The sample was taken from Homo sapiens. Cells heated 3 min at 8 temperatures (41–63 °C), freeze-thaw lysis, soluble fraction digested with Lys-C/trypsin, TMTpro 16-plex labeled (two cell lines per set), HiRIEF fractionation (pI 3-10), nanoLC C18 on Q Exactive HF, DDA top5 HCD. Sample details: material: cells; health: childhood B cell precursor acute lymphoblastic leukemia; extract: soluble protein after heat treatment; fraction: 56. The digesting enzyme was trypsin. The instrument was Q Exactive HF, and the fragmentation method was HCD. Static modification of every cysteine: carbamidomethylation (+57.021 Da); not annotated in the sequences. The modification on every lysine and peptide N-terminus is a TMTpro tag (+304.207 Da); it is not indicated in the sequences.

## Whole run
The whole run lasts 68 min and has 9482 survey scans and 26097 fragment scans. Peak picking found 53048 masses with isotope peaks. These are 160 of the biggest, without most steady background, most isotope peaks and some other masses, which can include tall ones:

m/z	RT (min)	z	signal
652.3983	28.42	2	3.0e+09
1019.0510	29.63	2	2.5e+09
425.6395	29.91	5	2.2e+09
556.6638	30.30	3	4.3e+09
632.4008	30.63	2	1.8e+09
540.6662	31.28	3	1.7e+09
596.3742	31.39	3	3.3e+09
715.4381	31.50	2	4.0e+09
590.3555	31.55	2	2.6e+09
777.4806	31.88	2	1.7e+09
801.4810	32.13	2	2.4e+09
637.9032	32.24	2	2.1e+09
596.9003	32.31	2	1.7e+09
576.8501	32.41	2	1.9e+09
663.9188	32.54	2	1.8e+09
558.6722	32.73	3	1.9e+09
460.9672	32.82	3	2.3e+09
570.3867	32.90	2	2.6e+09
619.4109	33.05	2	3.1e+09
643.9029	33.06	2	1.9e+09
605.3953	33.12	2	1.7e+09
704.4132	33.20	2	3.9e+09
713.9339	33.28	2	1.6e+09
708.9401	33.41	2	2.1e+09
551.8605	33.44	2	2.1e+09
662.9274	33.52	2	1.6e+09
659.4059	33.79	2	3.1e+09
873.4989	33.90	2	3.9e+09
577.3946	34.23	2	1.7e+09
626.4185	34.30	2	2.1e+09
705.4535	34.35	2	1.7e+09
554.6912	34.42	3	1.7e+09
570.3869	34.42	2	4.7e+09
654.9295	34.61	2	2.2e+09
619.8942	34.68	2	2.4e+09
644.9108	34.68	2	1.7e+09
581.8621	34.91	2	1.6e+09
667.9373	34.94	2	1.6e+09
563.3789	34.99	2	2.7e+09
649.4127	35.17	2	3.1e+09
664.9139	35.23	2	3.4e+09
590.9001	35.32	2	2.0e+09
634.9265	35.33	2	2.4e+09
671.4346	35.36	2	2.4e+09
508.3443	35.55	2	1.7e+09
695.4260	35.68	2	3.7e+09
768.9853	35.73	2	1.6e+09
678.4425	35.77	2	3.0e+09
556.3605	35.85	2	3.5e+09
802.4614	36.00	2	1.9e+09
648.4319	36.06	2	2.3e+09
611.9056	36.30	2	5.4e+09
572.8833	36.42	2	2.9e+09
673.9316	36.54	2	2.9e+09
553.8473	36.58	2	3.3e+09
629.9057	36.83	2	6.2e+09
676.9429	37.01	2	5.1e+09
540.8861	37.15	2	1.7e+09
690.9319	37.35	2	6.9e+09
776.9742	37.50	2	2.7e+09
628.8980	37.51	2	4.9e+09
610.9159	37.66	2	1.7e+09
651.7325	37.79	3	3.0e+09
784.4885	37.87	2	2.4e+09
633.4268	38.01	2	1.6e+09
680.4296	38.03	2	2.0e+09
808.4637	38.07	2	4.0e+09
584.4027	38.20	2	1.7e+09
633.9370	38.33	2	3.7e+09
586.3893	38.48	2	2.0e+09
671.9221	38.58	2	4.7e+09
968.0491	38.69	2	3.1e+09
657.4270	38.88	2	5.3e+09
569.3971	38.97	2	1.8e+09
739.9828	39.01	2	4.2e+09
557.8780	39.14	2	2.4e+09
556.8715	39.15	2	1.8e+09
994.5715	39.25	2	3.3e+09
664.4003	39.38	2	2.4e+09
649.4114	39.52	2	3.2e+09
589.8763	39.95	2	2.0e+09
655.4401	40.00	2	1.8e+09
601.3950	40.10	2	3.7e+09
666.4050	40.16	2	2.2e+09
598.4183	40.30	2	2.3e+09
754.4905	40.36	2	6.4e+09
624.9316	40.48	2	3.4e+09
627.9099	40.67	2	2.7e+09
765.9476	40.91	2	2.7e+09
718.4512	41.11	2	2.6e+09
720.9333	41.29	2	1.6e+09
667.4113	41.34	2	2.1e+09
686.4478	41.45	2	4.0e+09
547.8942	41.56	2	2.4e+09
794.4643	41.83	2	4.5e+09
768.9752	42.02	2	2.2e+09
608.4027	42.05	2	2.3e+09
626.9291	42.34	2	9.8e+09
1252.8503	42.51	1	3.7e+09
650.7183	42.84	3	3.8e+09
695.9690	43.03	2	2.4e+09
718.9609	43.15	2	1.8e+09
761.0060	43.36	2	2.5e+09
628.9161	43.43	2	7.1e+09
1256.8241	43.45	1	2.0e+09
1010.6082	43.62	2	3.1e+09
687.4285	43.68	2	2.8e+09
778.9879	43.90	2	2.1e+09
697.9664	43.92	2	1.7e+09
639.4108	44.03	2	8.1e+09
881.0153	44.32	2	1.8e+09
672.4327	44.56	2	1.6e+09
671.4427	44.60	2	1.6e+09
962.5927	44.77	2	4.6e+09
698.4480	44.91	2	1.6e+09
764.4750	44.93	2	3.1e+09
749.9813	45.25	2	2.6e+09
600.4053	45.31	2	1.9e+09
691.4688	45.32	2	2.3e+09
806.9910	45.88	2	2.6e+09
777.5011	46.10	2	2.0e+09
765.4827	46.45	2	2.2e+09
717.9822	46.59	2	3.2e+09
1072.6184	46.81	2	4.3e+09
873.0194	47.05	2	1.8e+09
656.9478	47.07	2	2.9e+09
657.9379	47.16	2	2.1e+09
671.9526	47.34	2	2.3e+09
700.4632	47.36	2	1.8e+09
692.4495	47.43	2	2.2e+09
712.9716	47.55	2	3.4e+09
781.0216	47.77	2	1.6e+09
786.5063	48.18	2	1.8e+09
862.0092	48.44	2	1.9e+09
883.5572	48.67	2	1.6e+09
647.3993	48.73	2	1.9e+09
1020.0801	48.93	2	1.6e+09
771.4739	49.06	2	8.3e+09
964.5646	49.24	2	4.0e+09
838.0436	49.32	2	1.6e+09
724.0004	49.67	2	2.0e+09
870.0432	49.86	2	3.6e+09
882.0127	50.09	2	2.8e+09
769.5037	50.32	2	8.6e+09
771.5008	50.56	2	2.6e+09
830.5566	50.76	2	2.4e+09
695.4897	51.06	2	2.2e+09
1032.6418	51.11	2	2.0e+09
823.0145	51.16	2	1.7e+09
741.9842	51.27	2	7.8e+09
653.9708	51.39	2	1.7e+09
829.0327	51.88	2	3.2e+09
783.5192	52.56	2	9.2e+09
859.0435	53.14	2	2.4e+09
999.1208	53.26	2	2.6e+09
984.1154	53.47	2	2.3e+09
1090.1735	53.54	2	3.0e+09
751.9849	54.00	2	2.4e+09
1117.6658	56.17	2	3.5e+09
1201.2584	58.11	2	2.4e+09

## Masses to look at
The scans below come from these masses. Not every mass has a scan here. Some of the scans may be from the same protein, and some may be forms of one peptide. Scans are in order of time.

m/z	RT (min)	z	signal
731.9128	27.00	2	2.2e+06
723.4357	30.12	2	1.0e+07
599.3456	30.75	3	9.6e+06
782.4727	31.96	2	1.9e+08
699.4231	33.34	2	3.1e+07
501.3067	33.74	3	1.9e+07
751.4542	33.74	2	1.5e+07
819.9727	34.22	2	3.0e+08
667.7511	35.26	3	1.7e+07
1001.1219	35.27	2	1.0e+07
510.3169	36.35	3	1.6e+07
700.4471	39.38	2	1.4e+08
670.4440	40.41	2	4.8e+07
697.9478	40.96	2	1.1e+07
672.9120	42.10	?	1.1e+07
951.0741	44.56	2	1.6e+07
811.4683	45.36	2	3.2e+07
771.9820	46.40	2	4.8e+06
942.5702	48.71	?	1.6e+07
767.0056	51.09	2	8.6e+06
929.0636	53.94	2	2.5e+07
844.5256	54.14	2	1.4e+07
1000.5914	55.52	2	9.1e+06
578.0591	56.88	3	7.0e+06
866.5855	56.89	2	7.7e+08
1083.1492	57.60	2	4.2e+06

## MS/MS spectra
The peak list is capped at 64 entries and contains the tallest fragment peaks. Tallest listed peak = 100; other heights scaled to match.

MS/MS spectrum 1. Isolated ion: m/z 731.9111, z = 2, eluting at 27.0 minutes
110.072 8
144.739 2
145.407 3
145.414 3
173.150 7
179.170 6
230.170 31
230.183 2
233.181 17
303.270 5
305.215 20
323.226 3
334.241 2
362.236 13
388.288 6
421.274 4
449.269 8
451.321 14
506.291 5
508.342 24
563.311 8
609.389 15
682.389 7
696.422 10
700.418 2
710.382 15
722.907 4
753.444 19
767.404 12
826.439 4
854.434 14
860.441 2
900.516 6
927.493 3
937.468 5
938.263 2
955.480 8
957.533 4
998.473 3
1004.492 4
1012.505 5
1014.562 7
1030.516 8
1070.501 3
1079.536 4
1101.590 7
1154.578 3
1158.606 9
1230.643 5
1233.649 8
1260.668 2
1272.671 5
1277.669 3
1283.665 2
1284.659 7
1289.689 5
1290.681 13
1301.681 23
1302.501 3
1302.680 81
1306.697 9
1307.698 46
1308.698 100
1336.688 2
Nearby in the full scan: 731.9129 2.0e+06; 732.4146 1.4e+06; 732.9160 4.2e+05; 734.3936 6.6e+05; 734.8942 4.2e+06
Peak identities: 451.321: y1 | 508.342: y2 | 609.389: y3 | 696.422: y4 | 753.444: y5 | 900.516: y6 | 957.533: y7 | 1014.562: y8 | 1101.590: y9 | 362.236: b1 | 449.269: b2 | 506.291: b3 | 563.311: b4 | 710.382: b5 | 767.404: b6 | 854.434: b7 | 955.480: b8 | 1012.505: b9 | 937.468: b8-H2O | 334.241: a1 | 421.274: a2 | 682.389: a5 | 826.439: a7 | 927.493: a8 | 722.907: prec-H2O++ | 305.215: whole tag
Possible identities:
- GSGGFGSTGK: secure

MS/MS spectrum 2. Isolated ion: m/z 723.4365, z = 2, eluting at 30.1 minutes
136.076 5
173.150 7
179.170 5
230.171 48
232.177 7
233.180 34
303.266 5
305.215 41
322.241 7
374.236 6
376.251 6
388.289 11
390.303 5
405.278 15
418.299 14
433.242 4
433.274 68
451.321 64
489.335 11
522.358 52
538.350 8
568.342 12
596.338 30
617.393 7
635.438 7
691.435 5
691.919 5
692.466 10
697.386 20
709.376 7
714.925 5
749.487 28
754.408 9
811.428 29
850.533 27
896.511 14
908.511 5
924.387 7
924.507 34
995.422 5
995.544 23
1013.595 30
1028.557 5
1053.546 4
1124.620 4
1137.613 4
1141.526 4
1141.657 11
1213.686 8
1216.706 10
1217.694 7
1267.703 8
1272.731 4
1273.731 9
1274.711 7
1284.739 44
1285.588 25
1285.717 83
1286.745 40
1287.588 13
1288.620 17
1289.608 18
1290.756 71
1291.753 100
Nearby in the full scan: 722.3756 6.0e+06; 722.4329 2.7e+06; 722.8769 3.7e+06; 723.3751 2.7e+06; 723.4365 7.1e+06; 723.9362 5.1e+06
Peak identities: 451.321: y1 | 538.350: y2 | 1013.595: y6 | 433.274: b1 | 617.393: b3 | 908.511: b5 | 995.544: b6 | 405.278: a1 | 714.925: prec-NH3++ | 136.076: immonium Y | 305.215: whole tag
Possible identities:
- QALYQSK: favoured
- QLYQASK: outside chance

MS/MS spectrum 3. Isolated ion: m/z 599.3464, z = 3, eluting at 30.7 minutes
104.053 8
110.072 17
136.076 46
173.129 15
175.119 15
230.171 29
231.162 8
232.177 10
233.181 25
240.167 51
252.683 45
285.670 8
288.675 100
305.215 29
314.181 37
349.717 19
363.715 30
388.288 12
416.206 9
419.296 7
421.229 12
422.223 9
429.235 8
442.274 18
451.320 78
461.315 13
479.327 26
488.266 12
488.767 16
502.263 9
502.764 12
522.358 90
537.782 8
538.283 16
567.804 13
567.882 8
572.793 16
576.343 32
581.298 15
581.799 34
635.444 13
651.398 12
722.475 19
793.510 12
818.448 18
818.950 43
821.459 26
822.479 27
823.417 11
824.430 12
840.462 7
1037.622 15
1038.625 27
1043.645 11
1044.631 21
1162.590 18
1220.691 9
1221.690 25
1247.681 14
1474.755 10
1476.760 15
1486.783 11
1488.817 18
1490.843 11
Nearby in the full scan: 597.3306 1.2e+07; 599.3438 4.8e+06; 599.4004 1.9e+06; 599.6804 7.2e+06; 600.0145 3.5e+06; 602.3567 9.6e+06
Peak identities: 451.320: y1 | 522.358: y2 | 635.444: y3 | 722.475: y4 | 793.510: y5 | 1220.691: y8 | 461.315: b1 | 231.162: b1++ | 576.343: b2 | 288.675: b2++ | 840.462: b4 | 502.263: b5++ | 537.782: b6++ | 581.298: b7++ | 136.076: immonium Y | 305.215: whole tag
Possible identities:
- RN(deam)TYYASIAK: secure

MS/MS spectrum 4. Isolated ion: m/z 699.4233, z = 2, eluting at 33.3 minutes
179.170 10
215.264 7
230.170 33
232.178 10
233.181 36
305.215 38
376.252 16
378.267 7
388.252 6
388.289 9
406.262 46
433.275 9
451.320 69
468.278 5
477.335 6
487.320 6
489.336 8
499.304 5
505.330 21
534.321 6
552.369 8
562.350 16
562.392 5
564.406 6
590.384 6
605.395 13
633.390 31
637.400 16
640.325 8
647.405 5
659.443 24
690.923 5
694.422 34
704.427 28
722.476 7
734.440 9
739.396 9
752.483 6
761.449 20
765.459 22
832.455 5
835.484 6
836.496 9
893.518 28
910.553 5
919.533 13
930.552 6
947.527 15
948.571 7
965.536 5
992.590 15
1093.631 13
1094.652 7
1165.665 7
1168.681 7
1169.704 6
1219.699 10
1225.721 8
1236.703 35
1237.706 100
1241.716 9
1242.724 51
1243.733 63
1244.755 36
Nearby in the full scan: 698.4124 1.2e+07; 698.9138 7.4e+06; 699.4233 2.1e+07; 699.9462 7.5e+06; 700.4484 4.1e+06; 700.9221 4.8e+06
Peak identities: 451.320: y1 | 637.400: y2 | 694.422: y3 | 765.459: y4 | 836.496: y5 | 893.518: y6 | 992.590: y7 | 406.262: b1 | 505.330: b2 | 562.350: b3 | 633.390: b4 | 704.427: b5 | 761.449: b6 | 947.527: b7 | 487.320: b2-H2O | 378.267: a1 | 477.335: a2 | 605.395: a4 | 919.533: a7 | 305.215: whole tag
Possible identities:
- TVGAAGWK: secure

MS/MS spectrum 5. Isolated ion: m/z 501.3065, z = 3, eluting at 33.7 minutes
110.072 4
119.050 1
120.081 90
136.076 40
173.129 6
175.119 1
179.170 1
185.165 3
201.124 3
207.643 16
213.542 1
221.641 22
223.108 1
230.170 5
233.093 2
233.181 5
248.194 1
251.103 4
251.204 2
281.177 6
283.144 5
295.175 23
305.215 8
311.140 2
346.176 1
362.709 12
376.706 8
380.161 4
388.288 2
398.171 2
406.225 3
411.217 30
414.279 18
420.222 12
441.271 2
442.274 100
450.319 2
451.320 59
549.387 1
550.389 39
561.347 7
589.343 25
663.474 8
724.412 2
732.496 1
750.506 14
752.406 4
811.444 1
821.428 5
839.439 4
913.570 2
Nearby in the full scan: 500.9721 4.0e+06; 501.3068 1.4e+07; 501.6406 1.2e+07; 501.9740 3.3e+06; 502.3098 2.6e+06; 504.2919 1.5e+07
Peak identities: 451.320: y1 | 550.389: y2 | 663.474: y3 | 750.506: y4 | 913.570: y5 | 442.274: b1 | 221.641: b1++ | 589.343: b2 | 295.175: b2++ | 752.406: b3 | 376.706: b3++ | 839.439: b4 | 420.222: b4++ | 732.496: y4-H2O | 821.428: b4-H2O | 411.217: b4-H2O++ | 414.279: a1 | 561.347: a2 | 724.412: a3 | 811.444: a4 | 173.129: int(SL-CO) | 201.124: int(SL) | 223.108: int(YS-CO) | 233.093: int(YS-H2O) | 251.103: int(YS) | 283.144: int(FY-CO) | 311.140: int(FY) | 380.161: int(FYS-H2O) | 398.171: int(FYS) | 110.072: immonium H | 120.081: immonium F | 136.076: immonium Y | 305.215: whole tag
Possible identities:
- HFYSLVK: secure

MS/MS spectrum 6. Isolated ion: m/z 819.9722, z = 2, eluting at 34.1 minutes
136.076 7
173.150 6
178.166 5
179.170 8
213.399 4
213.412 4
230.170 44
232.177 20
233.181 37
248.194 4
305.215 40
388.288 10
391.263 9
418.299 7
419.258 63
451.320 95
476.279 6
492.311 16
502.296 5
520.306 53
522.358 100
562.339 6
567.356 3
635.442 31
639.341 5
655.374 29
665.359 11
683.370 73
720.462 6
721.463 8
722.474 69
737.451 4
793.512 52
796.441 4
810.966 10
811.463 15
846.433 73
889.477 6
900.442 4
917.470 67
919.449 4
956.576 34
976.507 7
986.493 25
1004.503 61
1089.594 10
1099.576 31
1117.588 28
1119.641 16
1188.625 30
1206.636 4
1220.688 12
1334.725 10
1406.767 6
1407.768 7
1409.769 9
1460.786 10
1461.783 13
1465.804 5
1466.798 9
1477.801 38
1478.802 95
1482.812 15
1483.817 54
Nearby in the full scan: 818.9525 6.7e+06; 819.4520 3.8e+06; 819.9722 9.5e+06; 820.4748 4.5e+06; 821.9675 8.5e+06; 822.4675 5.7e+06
Compared with scan 3, this peptide measures about 157.09 Da lighter. Shared peaks include that scan's y1, y2, y3, y4, y5 and y8. Shifted by that mass: scan 3's b2 to 419.258 (b1 here), b4 to 683.370 (b3 here).
Peak identities: 451.320: y1 | 522.358: y2 | 635.442: y3 | 722.474: y4 | 793.512: y5 | 956.576: y6 | 1119.641: y7 | 1220.688: y8 | 419.258: b1 | 520.306: b2 | 683.370: b3 | 846.433: b4 | 917.470: b5 | 1004.503: b6 | 1117.588: b7 | 1188.625: b8 | 502.296: b2-H2O | 665.359: b3-H2O | 900.442: b5-NH3 | 986.493: b6-H2O | 1099.576: b7-H2O | 391.263: a1 | 492.311: a2 | 655.374: a3 | 889.477: a5 | 976.507: a6 | 1089.594: a7 | 810.966: prec-H2O++ | 811.463: prec-NH3++ | 136.076: immonium Y | 305.215: whole tag
Possible identities:
- NTYYASIAK: secure

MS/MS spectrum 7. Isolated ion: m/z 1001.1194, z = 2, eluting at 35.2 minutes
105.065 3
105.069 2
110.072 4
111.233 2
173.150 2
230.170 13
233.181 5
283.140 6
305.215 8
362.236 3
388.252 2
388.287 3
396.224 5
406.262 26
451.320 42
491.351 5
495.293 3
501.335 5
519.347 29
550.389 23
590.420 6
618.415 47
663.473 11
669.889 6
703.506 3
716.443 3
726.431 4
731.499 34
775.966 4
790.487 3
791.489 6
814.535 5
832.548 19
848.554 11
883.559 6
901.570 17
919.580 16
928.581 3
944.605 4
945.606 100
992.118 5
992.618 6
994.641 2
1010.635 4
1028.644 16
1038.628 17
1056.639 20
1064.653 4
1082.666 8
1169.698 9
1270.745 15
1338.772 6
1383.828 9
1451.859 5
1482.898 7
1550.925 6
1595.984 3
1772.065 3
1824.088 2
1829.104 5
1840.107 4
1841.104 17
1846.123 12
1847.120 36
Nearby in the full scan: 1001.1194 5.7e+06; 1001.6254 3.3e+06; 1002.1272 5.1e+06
Peak identities: 451.320: y1 | 550.389: y2 | 663.473: y3 | 848.554: y5 | 945.606: y6 | 1082.666: y7 | 1169.698: y8 | 1270.745: y9 | 1383.828: y10 | 1482.898: y11 | 1595.984: y12 | 406.262: b1 | 519.347: b2 | 618.415: b3 | 731.499: b4 | 832.548: b5 | 919.580: b6 | 1056.639: b7 | 1338.772: b10 | 669.889: b10++ | 1451.859: b11 | 726.431: b11++ | 1550.925: b12 | 775.966: b12++ | 928.581: y6-NH3 | 501.335: b2-H2O | 814.535: b5-H2O | 901.570: b6-H2O | 1038.628: b7-H2O | 491.351: a2 | 590.420: a3 | 703.506: a4 | 1028.644: a7 | 992.118: prec-H2O++ | 992.618: prec-NH3++ | 283.140: int(PGQ) | 396.224: int(PGQI) | 495.293: int(PGQIV) | 110.072: immonium H | 305.215: whole tag
Possible identities:
- TIVITSHPGQIVK: secure

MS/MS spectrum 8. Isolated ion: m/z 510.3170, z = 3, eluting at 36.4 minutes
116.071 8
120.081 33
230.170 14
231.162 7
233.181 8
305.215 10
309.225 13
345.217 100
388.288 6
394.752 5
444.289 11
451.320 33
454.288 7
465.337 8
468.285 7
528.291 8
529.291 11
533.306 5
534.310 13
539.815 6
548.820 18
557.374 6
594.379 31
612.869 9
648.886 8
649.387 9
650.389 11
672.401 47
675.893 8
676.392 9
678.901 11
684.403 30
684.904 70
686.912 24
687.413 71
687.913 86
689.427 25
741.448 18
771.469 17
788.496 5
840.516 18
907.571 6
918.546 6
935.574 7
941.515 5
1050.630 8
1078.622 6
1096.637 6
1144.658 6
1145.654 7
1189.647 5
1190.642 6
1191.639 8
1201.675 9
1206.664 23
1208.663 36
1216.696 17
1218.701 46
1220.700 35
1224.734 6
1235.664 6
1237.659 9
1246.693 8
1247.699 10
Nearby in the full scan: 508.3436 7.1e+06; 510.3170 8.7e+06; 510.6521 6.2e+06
Peak identities: 451.320: y1 | 594.379: y2 | 741.448: y3 | 840.516: y4 | 231.162: b1++ | 689.427: b3 | 345.217: b3++ | 788.496: b4 | 394.752: b4++ | 468.285: b5++ | 1078.622: b6 | 539.815: b6++ | 557.374: b2-NH3 | 672.401: b3-NH3 | 771.469: b4-NH3 | 918.546: b5-NH3 | 1050.630: a6 | 120.081: immonium F | 305.215: whole tag
Possible identities:
- RLDVFE(me)K: probable

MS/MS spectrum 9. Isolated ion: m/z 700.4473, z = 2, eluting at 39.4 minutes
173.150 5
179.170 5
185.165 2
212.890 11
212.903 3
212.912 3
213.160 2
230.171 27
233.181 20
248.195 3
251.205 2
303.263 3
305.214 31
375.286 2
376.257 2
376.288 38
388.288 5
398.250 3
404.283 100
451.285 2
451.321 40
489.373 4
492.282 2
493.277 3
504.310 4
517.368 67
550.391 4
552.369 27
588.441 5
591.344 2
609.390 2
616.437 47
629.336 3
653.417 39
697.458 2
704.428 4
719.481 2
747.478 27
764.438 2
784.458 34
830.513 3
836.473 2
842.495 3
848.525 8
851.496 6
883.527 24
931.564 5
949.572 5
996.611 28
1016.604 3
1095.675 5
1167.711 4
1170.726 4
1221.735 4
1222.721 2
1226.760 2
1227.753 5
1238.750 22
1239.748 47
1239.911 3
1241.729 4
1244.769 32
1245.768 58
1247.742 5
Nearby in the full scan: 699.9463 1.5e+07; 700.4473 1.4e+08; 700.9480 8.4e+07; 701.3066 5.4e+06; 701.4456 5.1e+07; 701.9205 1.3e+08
Peak identities: 451.321: y1 | 552.369: y2 | 653.417: y3 | 784.458: y4 | 883.527: y5 | 996.611: y6 | 404.283: b1 | 517.368: b2 | 616.437: b3 | 747.478: b4 | 848.525: b5 | 949.572: b6 | 830.513: b5-H2O | 931.564: b6-H2O | 376.288: a1 | 489.373: a2 | 588.441: a3 | 719.481: a4 | 185.165: int(IV-CO) | 213.160: int(IV) | 305.214: whole tag
Possible identities:
- VIVMTTK: secure

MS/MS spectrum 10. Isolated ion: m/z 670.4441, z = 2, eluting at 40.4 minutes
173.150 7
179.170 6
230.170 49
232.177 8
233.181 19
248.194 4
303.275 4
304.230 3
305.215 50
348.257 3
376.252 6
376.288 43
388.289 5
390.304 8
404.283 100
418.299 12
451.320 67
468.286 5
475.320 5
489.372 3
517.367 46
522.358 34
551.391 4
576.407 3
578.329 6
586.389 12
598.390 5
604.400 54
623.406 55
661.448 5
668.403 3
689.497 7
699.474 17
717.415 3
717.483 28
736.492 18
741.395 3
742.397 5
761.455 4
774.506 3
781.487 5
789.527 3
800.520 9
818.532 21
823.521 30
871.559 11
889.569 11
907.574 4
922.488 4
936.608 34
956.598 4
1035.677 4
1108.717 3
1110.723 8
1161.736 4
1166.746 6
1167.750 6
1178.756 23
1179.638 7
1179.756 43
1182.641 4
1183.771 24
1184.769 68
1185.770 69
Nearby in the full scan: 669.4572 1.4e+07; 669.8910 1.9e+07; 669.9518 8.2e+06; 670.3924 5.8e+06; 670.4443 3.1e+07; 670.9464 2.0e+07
Peak identities: 451.320: y1 | 522.358: y2 | 623.406: y3 | 736.492: y4 | 823.521: y5 | 936.608: y6 | 404.283: b1 | 517.367: b2 | 604.400: b3 | 717.483: b4 | 818.532: b5 | 889.569: b6 | 586.389: b3-H2O | 699.474: b4-H2O | 800.520: b5-H2O | 871.559: b6-H2O | 376.288: a1 | 489.372: a2 | 576.407: a3 | 305.215: whole tag
Possible identities:
- VLSITAK: secure

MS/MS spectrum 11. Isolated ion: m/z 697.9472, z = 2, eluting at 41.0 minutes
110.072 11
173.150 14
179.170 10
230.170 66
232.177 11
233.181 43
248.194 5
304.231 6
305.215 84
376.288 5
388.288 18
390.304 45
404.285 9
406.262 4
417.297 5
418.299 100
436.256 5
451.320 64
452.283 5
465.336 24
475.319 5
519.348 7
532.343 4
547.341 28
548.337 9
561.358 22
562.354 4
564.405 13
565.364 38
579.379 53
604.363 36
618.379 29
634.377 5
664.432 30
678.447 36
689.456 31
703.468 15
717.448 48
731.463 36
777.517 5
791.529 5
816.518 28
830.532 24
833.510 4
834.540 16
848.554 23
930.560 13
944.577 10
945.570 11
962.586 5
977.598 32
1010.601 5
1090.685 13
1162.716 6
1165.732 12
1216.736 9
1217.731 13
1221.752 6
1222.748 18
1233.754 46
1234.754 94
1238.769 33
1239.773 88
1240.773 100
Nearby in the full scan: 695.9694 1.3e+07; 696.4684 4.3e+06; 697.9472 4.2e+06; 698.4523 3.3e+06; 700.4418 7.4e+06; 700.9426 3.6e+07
Peak identities: 451.320: y1 | 565.364: y2 | 664.432: y3 | 777.517: y4 | 834.540: y5 | 977.598: y6 | 418.299: b1 | 561.358: b2 | 618.379: b3 | 731.463: b4 | 830.532: b5 | 944.577: b6 | 548.337: y2-NH3 | 390.304: a1 | 703.468: a4 | 305.215: whole tag
Possible identities:
- LE(me)GIVNK: probable

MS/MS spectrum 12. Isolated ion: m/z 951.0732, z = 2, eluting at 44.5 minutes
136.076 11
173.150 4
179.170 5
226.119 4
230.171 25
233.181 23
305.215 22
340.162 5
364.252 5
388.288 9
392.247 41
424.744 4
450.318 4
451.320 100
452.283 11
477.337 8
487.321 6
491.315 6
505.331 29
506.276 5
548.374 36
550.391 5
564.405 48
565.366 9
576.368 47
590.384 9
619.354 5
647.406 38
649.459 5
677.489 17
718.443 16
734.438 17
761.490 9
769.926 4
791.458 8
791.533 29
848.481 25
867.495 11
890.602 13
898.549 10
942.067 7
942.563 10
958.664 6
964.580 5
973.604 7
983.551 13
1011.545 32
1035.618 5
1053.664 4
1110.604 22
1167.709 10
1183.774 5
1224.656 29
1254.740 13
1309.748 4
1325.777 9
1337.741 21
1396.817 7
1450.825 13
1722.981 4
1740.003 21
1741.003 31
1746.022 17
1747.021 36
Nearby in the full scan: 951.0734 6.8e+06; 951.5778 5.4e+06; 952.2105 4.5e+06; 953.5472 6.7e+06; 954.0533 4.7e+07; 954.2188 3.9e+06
Peak identities: 451.320: y1 | 564.405: y2 | 677.489: y3 | 791.533: y4 | 890.602: y5 | 1053.664: y6 | 1167.709: y8 | 1254.740: y9 | 1325.777: y10 | 1396.817: y11 | 392.247: b1 | 505.331: b2 | 576.368: b3 | 647.406: b4 | 734.438: b5 | 791.458: b6 | 848.481: b7 | 1011.545: b8 | 1110.604: b9 | 1224.656: b10 | 1337.741: b11 | 1450.825: b12 | 619.354: y9-NH3++ | 487.321: b2-H2O | 364.252: a1 | 477.337: a2 | 548.374: a3 | 983.551: a8 | 1309.748: a11 | 942.067: prec-H2O++ | 942.563: prec-NH3++ | 136.076: immonium Y | 305.215: whole tag
Possible identities:
- SLAASGGYVNIIK: secure

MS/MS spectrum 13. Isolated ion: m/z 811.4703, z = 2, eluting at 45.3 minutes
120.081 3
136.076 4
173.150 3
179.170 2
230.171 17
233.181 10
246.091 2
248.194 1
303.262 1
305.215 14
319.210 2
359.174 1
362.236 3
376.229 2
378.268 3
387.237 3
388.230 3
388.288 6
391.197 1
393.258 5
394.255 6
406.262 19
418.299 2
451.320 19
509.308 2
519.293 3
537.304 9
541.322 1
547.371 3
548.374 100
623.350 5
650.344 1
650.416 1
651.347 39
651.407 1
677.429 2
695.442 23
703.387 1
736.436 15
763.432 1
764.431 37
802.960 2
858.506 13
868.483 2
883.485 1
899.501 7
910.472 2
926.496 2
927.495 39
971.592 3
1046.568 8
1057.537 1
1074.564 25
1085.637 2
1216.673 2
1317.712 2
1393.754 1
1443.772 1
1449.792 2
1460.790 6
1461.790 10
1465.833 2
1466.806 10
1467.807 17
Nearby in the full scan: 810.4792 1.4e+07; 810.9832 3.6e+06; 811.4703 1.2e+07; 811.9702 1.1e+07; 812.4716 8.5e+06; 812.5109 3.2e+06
Peak identities: 451.320: y1 | 548.374: y2 | 695.442: y3 | 858.506: y4 | 971.592: y5 | 1085.637: y6 | 1216.673: y7 | 406.262: b1 | 537.304: b2 | 651.347: b3 | 764.431: b4 | 927.495: b5 | 1074.564: b6 | 677.429: y3-H2O | 519.293: b2-H2O | 910.472: b5-NH3 | 1057.537: b6-NH3 | 378.268: a1 | 509.308: a2 | 623.350: a3 | 736.436: a4 | 899.501: a5 | 1046.568: a6 | 802.960: prec-NH3++ | 246.091: int(MN) | 359.174: int(MNI) | 391.197: int(NIY) | 120.081: immonium F | 136.076: immonium Y | 305.215: whole tag
Possible identities:
- TMNIYFPK: secure

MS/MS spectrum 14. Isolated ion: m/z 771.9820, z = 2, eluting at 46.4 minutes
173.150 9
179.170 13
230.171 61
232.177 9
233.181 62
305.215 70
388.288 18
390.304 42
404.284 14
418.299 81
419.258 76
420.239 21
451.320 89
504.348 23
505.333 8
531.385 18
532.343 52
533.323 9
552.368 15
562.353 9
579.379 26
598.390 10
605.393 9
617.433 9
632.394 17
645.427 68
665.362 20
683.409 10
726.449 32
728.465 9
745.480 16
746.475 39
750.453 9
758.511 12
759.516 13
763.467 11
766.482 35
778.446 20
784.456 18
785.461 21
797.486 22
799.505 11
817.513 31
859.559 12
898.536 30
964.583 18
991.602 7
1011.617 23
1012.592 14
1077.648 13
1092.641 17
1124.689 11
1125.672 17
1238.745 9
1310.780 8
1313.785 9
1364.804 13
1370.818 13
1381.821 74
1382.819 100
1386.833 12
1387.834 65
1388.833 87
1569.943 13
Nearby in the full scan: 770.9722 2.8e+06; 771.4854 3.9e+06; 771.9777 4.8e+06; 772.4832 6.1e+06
Peak identities: 451.320: y1 | 579.379: y2 | 726.449: y3 | 797.486: y4 | 898.536: y5 | 1011.617: y6 | 419.258: b1 | 532.343: b2 | 645.427: b3 | 746.475: b4 | 817.513: b5 | 964.583: b6 | 1092.641: b7 | 562.353: y2-NH3 | 728.465: b4-H2O | 799.505: b5-H2O | 504.348: a2 | 617.433: a3 | 763.467: prec-NH3++ | 305.215: whole tag
Possible identities:
- NILTAFQK: secure

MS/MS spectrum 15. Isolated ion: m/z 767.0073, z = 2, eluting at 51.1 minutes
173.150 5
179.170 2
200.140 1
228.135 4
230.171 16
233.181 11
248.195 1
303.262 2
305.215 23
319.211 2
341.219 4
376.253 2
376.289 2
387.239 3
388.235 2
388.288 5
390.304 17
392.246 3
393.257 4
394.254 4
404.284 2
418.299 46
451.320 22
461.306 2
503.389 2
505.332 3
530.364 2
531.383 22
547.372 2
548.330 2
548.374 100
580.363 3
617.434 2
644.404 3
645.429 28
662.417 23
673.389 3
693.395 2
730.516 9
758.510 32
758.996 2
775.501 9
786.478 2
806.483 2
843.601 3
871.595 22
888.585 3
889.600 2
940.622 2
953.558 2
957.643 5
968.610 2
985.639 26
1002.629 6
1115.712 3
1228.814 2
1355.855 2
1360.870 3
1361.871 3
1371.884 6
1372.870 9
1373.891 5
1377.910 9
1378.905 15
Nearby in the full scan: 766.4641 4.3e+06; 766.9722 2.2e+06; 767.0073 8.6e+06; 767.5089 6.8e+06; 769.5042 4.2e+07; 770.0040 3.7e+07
Peak identities: 451.320: y1 | 548.374: y2 | 662.417: y3 | 775.501: y4 | 888.585: y5 | 1002.629: y6 | 1115.712: y7 | 418.299: b1 | 531.383: b2 | 645.429: b3 | 758.510: b4 | 871.595: b5 | 985.639: b6 | 530.364: y2-H2O | 644.404: y3-H2O | 968.610: b6-NH3 | 390.304: a1 | 503.389: a2 | 617.434: a3 | 730.516: a4 | 843.601: a5 | 957.643: a6 | 200.140: int(IN-CO) | 228.135: int(IN) | 341.219: int(INL) | 305.215: whole tag
Possible identities:
- LINLLNPK: secure

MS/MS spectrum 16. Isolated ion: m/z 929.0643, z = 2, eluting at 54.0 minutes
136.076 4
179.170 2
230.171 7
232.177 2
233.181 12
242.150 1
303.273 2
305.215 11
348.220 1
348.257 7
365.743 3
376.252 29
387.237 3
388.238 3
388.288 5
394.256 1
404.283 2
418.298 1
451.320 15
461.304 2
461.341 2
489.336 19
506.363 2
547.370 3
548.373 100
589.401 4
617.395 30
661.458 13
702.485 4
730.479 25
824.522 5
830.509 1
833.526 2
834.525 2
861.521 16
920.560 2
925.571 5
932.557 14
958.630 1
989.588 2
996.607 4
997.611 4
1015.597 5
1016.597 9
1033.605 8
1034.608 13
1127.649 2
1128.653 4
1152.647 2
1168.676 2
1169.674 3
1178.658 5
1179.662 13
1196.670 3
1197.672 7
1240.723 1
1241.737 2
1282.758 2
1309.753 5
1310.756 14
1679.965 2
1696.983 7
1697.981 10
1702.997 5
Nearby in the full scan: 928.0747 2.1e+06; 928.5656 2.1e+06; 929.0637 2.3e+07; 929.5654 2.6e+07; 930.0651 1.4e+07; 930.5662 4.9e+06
Peak identities: 451.320: y1 | 548.373: y2 | 661.458: y3 | 824.522: y4 | 925.571: y5 | 996.607: y6 | 1127.649: y7 | 1240.723: y8 | 376.252: b1 | 489.336: b2 | 617.395: b3 | 730.479: b4 | 861.521: b5 | 932.557: b6 | 1033.605: b7 | 1196.670: b8 | 1309.753: b9 | 1015.597: b7-H2O | 1178.658: b8-H2O | 348.257: a1 | 461.341: a2 | 589.401: a3 | 702.485: a4 | 833.526: a5 | 1168.676: a8 | 242.150: int(LQ) | 136.076: immonium Y | 305.215: whole tag | 997.611: y6 iso1
Possible identities:
- ALQLMATYLPK: secure

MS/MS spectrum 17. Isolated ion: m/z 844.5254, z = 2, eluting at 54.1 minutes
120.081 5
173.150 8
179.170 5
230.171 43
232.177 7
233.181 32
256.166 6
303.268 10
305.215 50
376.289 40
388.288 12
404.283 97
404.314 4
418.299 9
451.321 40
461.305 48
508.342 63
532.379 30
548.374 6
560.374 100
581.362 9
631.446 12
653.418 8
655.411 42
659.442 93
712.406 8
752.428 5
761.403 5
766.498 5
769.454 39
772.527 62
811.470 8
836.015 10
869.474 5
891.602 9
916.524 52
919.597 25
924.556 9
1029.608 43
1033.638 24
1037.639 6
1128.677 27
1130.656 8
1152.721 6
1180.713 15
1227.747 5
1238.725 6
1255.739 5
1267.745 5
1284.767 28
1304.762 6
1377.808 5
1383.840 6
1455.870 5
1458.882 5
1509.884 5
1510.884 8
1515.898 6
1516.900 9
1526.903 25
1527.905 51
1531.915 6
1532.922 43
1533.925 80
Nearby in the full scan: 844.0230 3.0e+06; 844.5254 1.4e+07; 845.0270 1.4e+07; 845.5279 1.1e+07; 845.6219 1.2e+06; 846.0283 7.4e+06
Peak identities: 451.321: y1 | 508.342: y2 | 655.411: y3 | 769.454: y4 | 916.524: y5 | 1029.608: y6 | 1128.677: y7 | 1227.747: y8 | 1284.767: y9 | 404.283: b1 | 461.305: b2 | 560.374: b3 | 659.442: b4 | 772.527: b5 | 919.597: b6 | 1033.638: b7 | 1180.713: b8 | 752.428: y4-NH3 | 1267.745: y9-NH3 | 376.289: a1 | 532.379: a3 | 631.446: a4 | 891.602: a6 | 836.015: prec-NH3++ | 256.166: int(GVV) | 120.081: immonium F | 305.215: whole tag
Possible identities:
- VGVVLFNFGK: secure

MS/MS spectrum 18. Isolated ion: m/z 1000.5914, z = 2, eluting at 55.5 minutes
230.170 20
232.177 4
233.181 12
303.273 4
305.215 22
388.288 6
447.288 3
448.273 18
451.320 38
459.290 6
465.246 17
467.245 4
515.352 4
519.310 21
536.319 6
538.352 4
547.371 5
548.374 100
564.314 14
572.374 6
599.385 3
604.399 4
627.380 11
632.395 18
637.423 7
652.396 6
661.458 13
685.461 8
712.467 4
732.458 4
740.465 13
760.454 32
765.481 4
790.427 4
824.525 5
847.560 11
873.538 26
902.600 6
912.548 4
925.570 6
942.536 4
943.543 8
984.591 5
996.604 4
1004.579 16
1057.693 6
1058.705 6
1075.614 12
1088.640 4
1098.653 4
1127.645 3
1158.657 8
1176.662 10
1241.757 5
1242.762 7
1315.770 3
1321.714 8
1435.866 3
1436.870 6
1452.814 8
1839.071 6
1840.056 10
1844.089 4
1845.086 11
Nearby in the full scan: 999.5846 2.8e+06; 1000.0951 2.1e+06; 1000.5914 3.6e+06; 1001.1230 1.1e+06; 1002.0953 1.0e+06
Compared with scan 16, the neutral mass is about 143.05 Da heavier. The peaks in common include that scan's y1, y2, y3, y4, y5, y6 and y7. Shifted by that mass: scan 16's b1 to 519.310 (b2 here), b2 to 632.395 (b3 here), b3 to 760.454 (b4 here), b4 to 873.538 (b5 here), b5 to 1004.579 (b6 here).
Peak identities: 451.320: y1 | 548.374: y2 | 661.458: y3 | 824.525: y4 | 925.570: y5 | 996.604: y6 | 1127.645: y7 | 448.273: b1 | 519.310: b2 | 632.395: b3 | 760.454: b4 | 873.538: b5 | 1004.579: b6 | 1075.614: b7 | 1176.662: b8 | 1452.814: b10 | 1158.657: b8-H2O | 1321.714: b9-H2O | 604.399: a3 | 732.458: a4 | 305.215: whole tag
Possible identities:
- E(me)ALQLMATYLPK: probable

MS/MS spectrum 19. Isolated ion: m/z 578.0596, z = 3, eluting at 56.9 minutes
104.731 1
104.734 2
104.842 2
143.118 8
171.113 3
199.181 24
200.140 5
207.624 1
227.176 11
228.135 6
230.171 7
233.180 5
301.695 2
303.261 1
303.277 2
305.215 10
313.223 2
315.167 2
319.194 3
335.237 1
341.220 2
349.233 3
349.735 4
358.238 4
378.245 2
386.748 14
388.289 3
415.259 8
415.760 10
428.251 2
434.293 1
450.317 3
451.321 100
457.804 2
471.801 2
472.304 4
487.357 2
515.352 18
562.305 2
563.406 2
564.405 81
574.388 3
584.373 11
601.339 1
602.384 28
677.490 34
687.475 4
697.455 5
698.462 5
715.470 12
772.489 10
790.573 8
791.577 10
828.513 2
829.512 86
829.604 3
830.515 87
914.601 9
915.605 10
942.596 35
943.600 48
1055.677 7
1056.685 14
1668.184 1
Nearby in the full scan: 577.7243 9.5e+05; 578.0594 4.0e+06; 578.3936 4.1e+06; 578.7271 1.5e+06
Peak identities: 451.321: y1 | 564.405: y2 | 677.490: y3 | 790.573: y4 | 515.352: b2 | 602.384: b3 | 715.470: b4 | 772.489: b5 | 829.512: b6 | 942.596: b7 | 1055.677: b8 | 434.293: y1-NH3 | 584.373: b3-H2O | 697.455: b4-H2O | 487.357: a2 | 574.388: a3 | 687.475: a4 | 914.601: a7 | 143.118: int(IG-CO) | 171.113: int(IG) | 199.181: int(II-CO) | 227.176: int(II) | 228.135: int(IGG) | 315.167: int(SIGG) | 341.220: int(IGGI) | 305.215: whole tag | 830.515: b6 iso1 | 915.605: a7 iso1
Possible identities:
- PLSIGGIIILK: secure

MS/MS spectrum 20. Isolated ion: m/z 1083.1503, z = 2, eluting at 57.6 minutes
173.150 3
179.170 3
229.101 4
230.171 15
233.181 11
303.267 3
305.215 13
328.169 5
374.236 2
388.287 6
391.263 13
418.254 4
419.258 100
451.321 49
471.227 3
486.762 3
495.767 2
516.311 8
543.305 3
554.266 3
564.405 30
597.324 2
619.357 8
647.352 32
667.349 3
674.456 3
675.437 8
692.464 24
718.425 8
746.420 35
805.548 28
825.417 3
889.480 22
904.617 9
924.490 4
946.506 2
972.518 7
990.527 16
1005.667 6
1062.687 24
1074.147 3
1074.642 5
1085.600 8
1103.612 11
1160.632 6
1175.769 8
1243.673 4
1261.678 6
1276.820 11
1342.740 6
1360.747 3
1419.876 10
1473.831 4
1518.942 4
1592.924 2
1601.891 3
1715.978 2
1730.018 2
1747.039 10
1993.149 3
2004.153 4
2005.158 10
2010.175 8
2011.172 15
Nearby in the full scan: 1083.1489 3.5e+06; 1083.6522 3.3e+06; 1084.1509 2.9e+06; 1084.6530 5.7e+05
Peak identities: 451.321: y1 | 564.405: y2 | 692.464: y3 | 805.548: y4 | 904.617: y5 | 1005.667: y6 | 1062.687: y7 | 1175.769: y8 | 1276.820: y9 | 1419.876: y10 | 1518.942: y11 | 1747.039: y13 | 419.258: b1 | 516.311: b2 | 647.352: b3 | 746.420: b4 | 889.480: b5 | 990.527: b6 | 1103.612: b7 | 1160.632: b8 | 1261.678: b9 | 1360.747: b10 | 1473.831: b11 | 1601.891: b12 | 674.456: y3-H2O | 675.437: y3-NH3 | 1730.018: y13-NH3 | 972.518: b6-H2O | 1085.600: b7-H2O | 1243.673: b9-H2O | 1342.740: b10-H2O | 391.263: a1 | 619.357: a3 | 718.425: a4 | 1074.147: prec-H2O++ | 1074.642: prec-NH3++ | 229.101: int(PM) | 328.169: int(PMV) | 471.227: int(PMVE(me)) | 305.215: whole tag
Possible identities:
- NPMVE(me)TLGTVLQLK: probable

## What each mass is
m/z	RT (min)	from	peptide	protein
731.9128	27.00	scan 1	GSGGFGSTGK	DUT
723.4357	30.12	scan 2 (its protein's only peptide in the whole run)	QALYQSK (uncertain)	MARVELD3, if the peptide is right (rests on one peptide)
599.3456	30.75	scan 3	RN(deam)TYYASIAK	ACADM
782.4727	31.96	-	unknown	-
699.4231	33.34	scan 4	TVGAAGWK	DUT
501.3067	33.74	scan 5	HFYSLVK	DHTKD1
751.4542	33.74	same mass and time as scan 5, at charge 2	HFYSLVK	DHTKD1
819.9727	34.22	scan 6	NTYYASIAK	ACADM
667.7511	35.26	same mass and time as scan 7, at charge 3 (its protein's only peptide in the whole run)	TIVITSHPGQIVK	DNAJA1 (rests on one peptide)
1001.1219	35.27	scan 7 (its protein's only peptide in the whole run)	TIVITSHPGQIVK	DNAJA1 (rests on one peptide)
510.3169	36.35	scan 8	RLDVFE(me)K	PSMD1
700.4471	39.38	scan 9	VIVMTTK	PTPN11
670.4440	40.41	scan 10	VLSITAK	PSMD1
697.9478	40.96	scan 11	LE(me)GIVNK	PSMD1
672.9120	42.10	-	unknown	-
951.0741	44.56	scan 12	SLAASGGYVNIIK	ANKRD17 (or a close relative)
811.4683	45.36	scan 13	TMNIYFPK	PLAA
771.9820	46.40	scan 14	NILTAFQK	ERP29
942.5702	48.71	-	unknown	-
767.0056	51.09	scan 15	LINLLNPK	PLAA
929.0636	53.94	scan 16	ALQLMATYLPK	PSMD1
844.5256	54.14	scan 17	VGVVLFNFGK	DUT
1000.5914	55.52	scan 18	E(me)ALQLMATYLPK	PSMD1
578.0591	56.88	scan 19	PLSIGGIIILK	PSMD1
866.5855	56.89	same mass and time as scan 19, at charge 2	PLSIGGIIILK	PSMD1
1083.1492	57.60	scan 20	NPMVE(me)TLGTVLQLK	PTPN11

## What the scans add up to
- Scans 1, 4 and 17: 3 peptides of Deoxyuridine 5'-triphosphate nucleotidohydrolase, mitochondrial (DUT, P33316). These scans cover residues 72-79, 197-206 and 242-251 of its 252 residues.
- Scans 3 and 6: 2 peptides of Medium-chain specific acyl-CoA dehydrogenase, mitochondrial (ACADM, P11310). These scans cover residues 349-358 of its 421 residues.
- Scans 8, 10, 11, 16, 18 and 19: 6 peptides of 26S proteasome non-ATPase regulatory subunit 1 (PSMD1, Q99460). These scans cover residues 130-136, 159-165, 418-429, 832-838 and 905-915 of its 953 residues.
- Scans 9 and 20: 2 peptides of Tyrosine-protein phosphatase non-receptor type 11 (PTPN11, Q06124). These scans cover residues 200-213 and 352-358 of its 593 residues.
- Scans 13 and 15: 2 peptides of Phospholipase A-2-activating protein (PLAA, Q9Y263). These scans cover residues 530-537 and 643-650 of its 795 residues.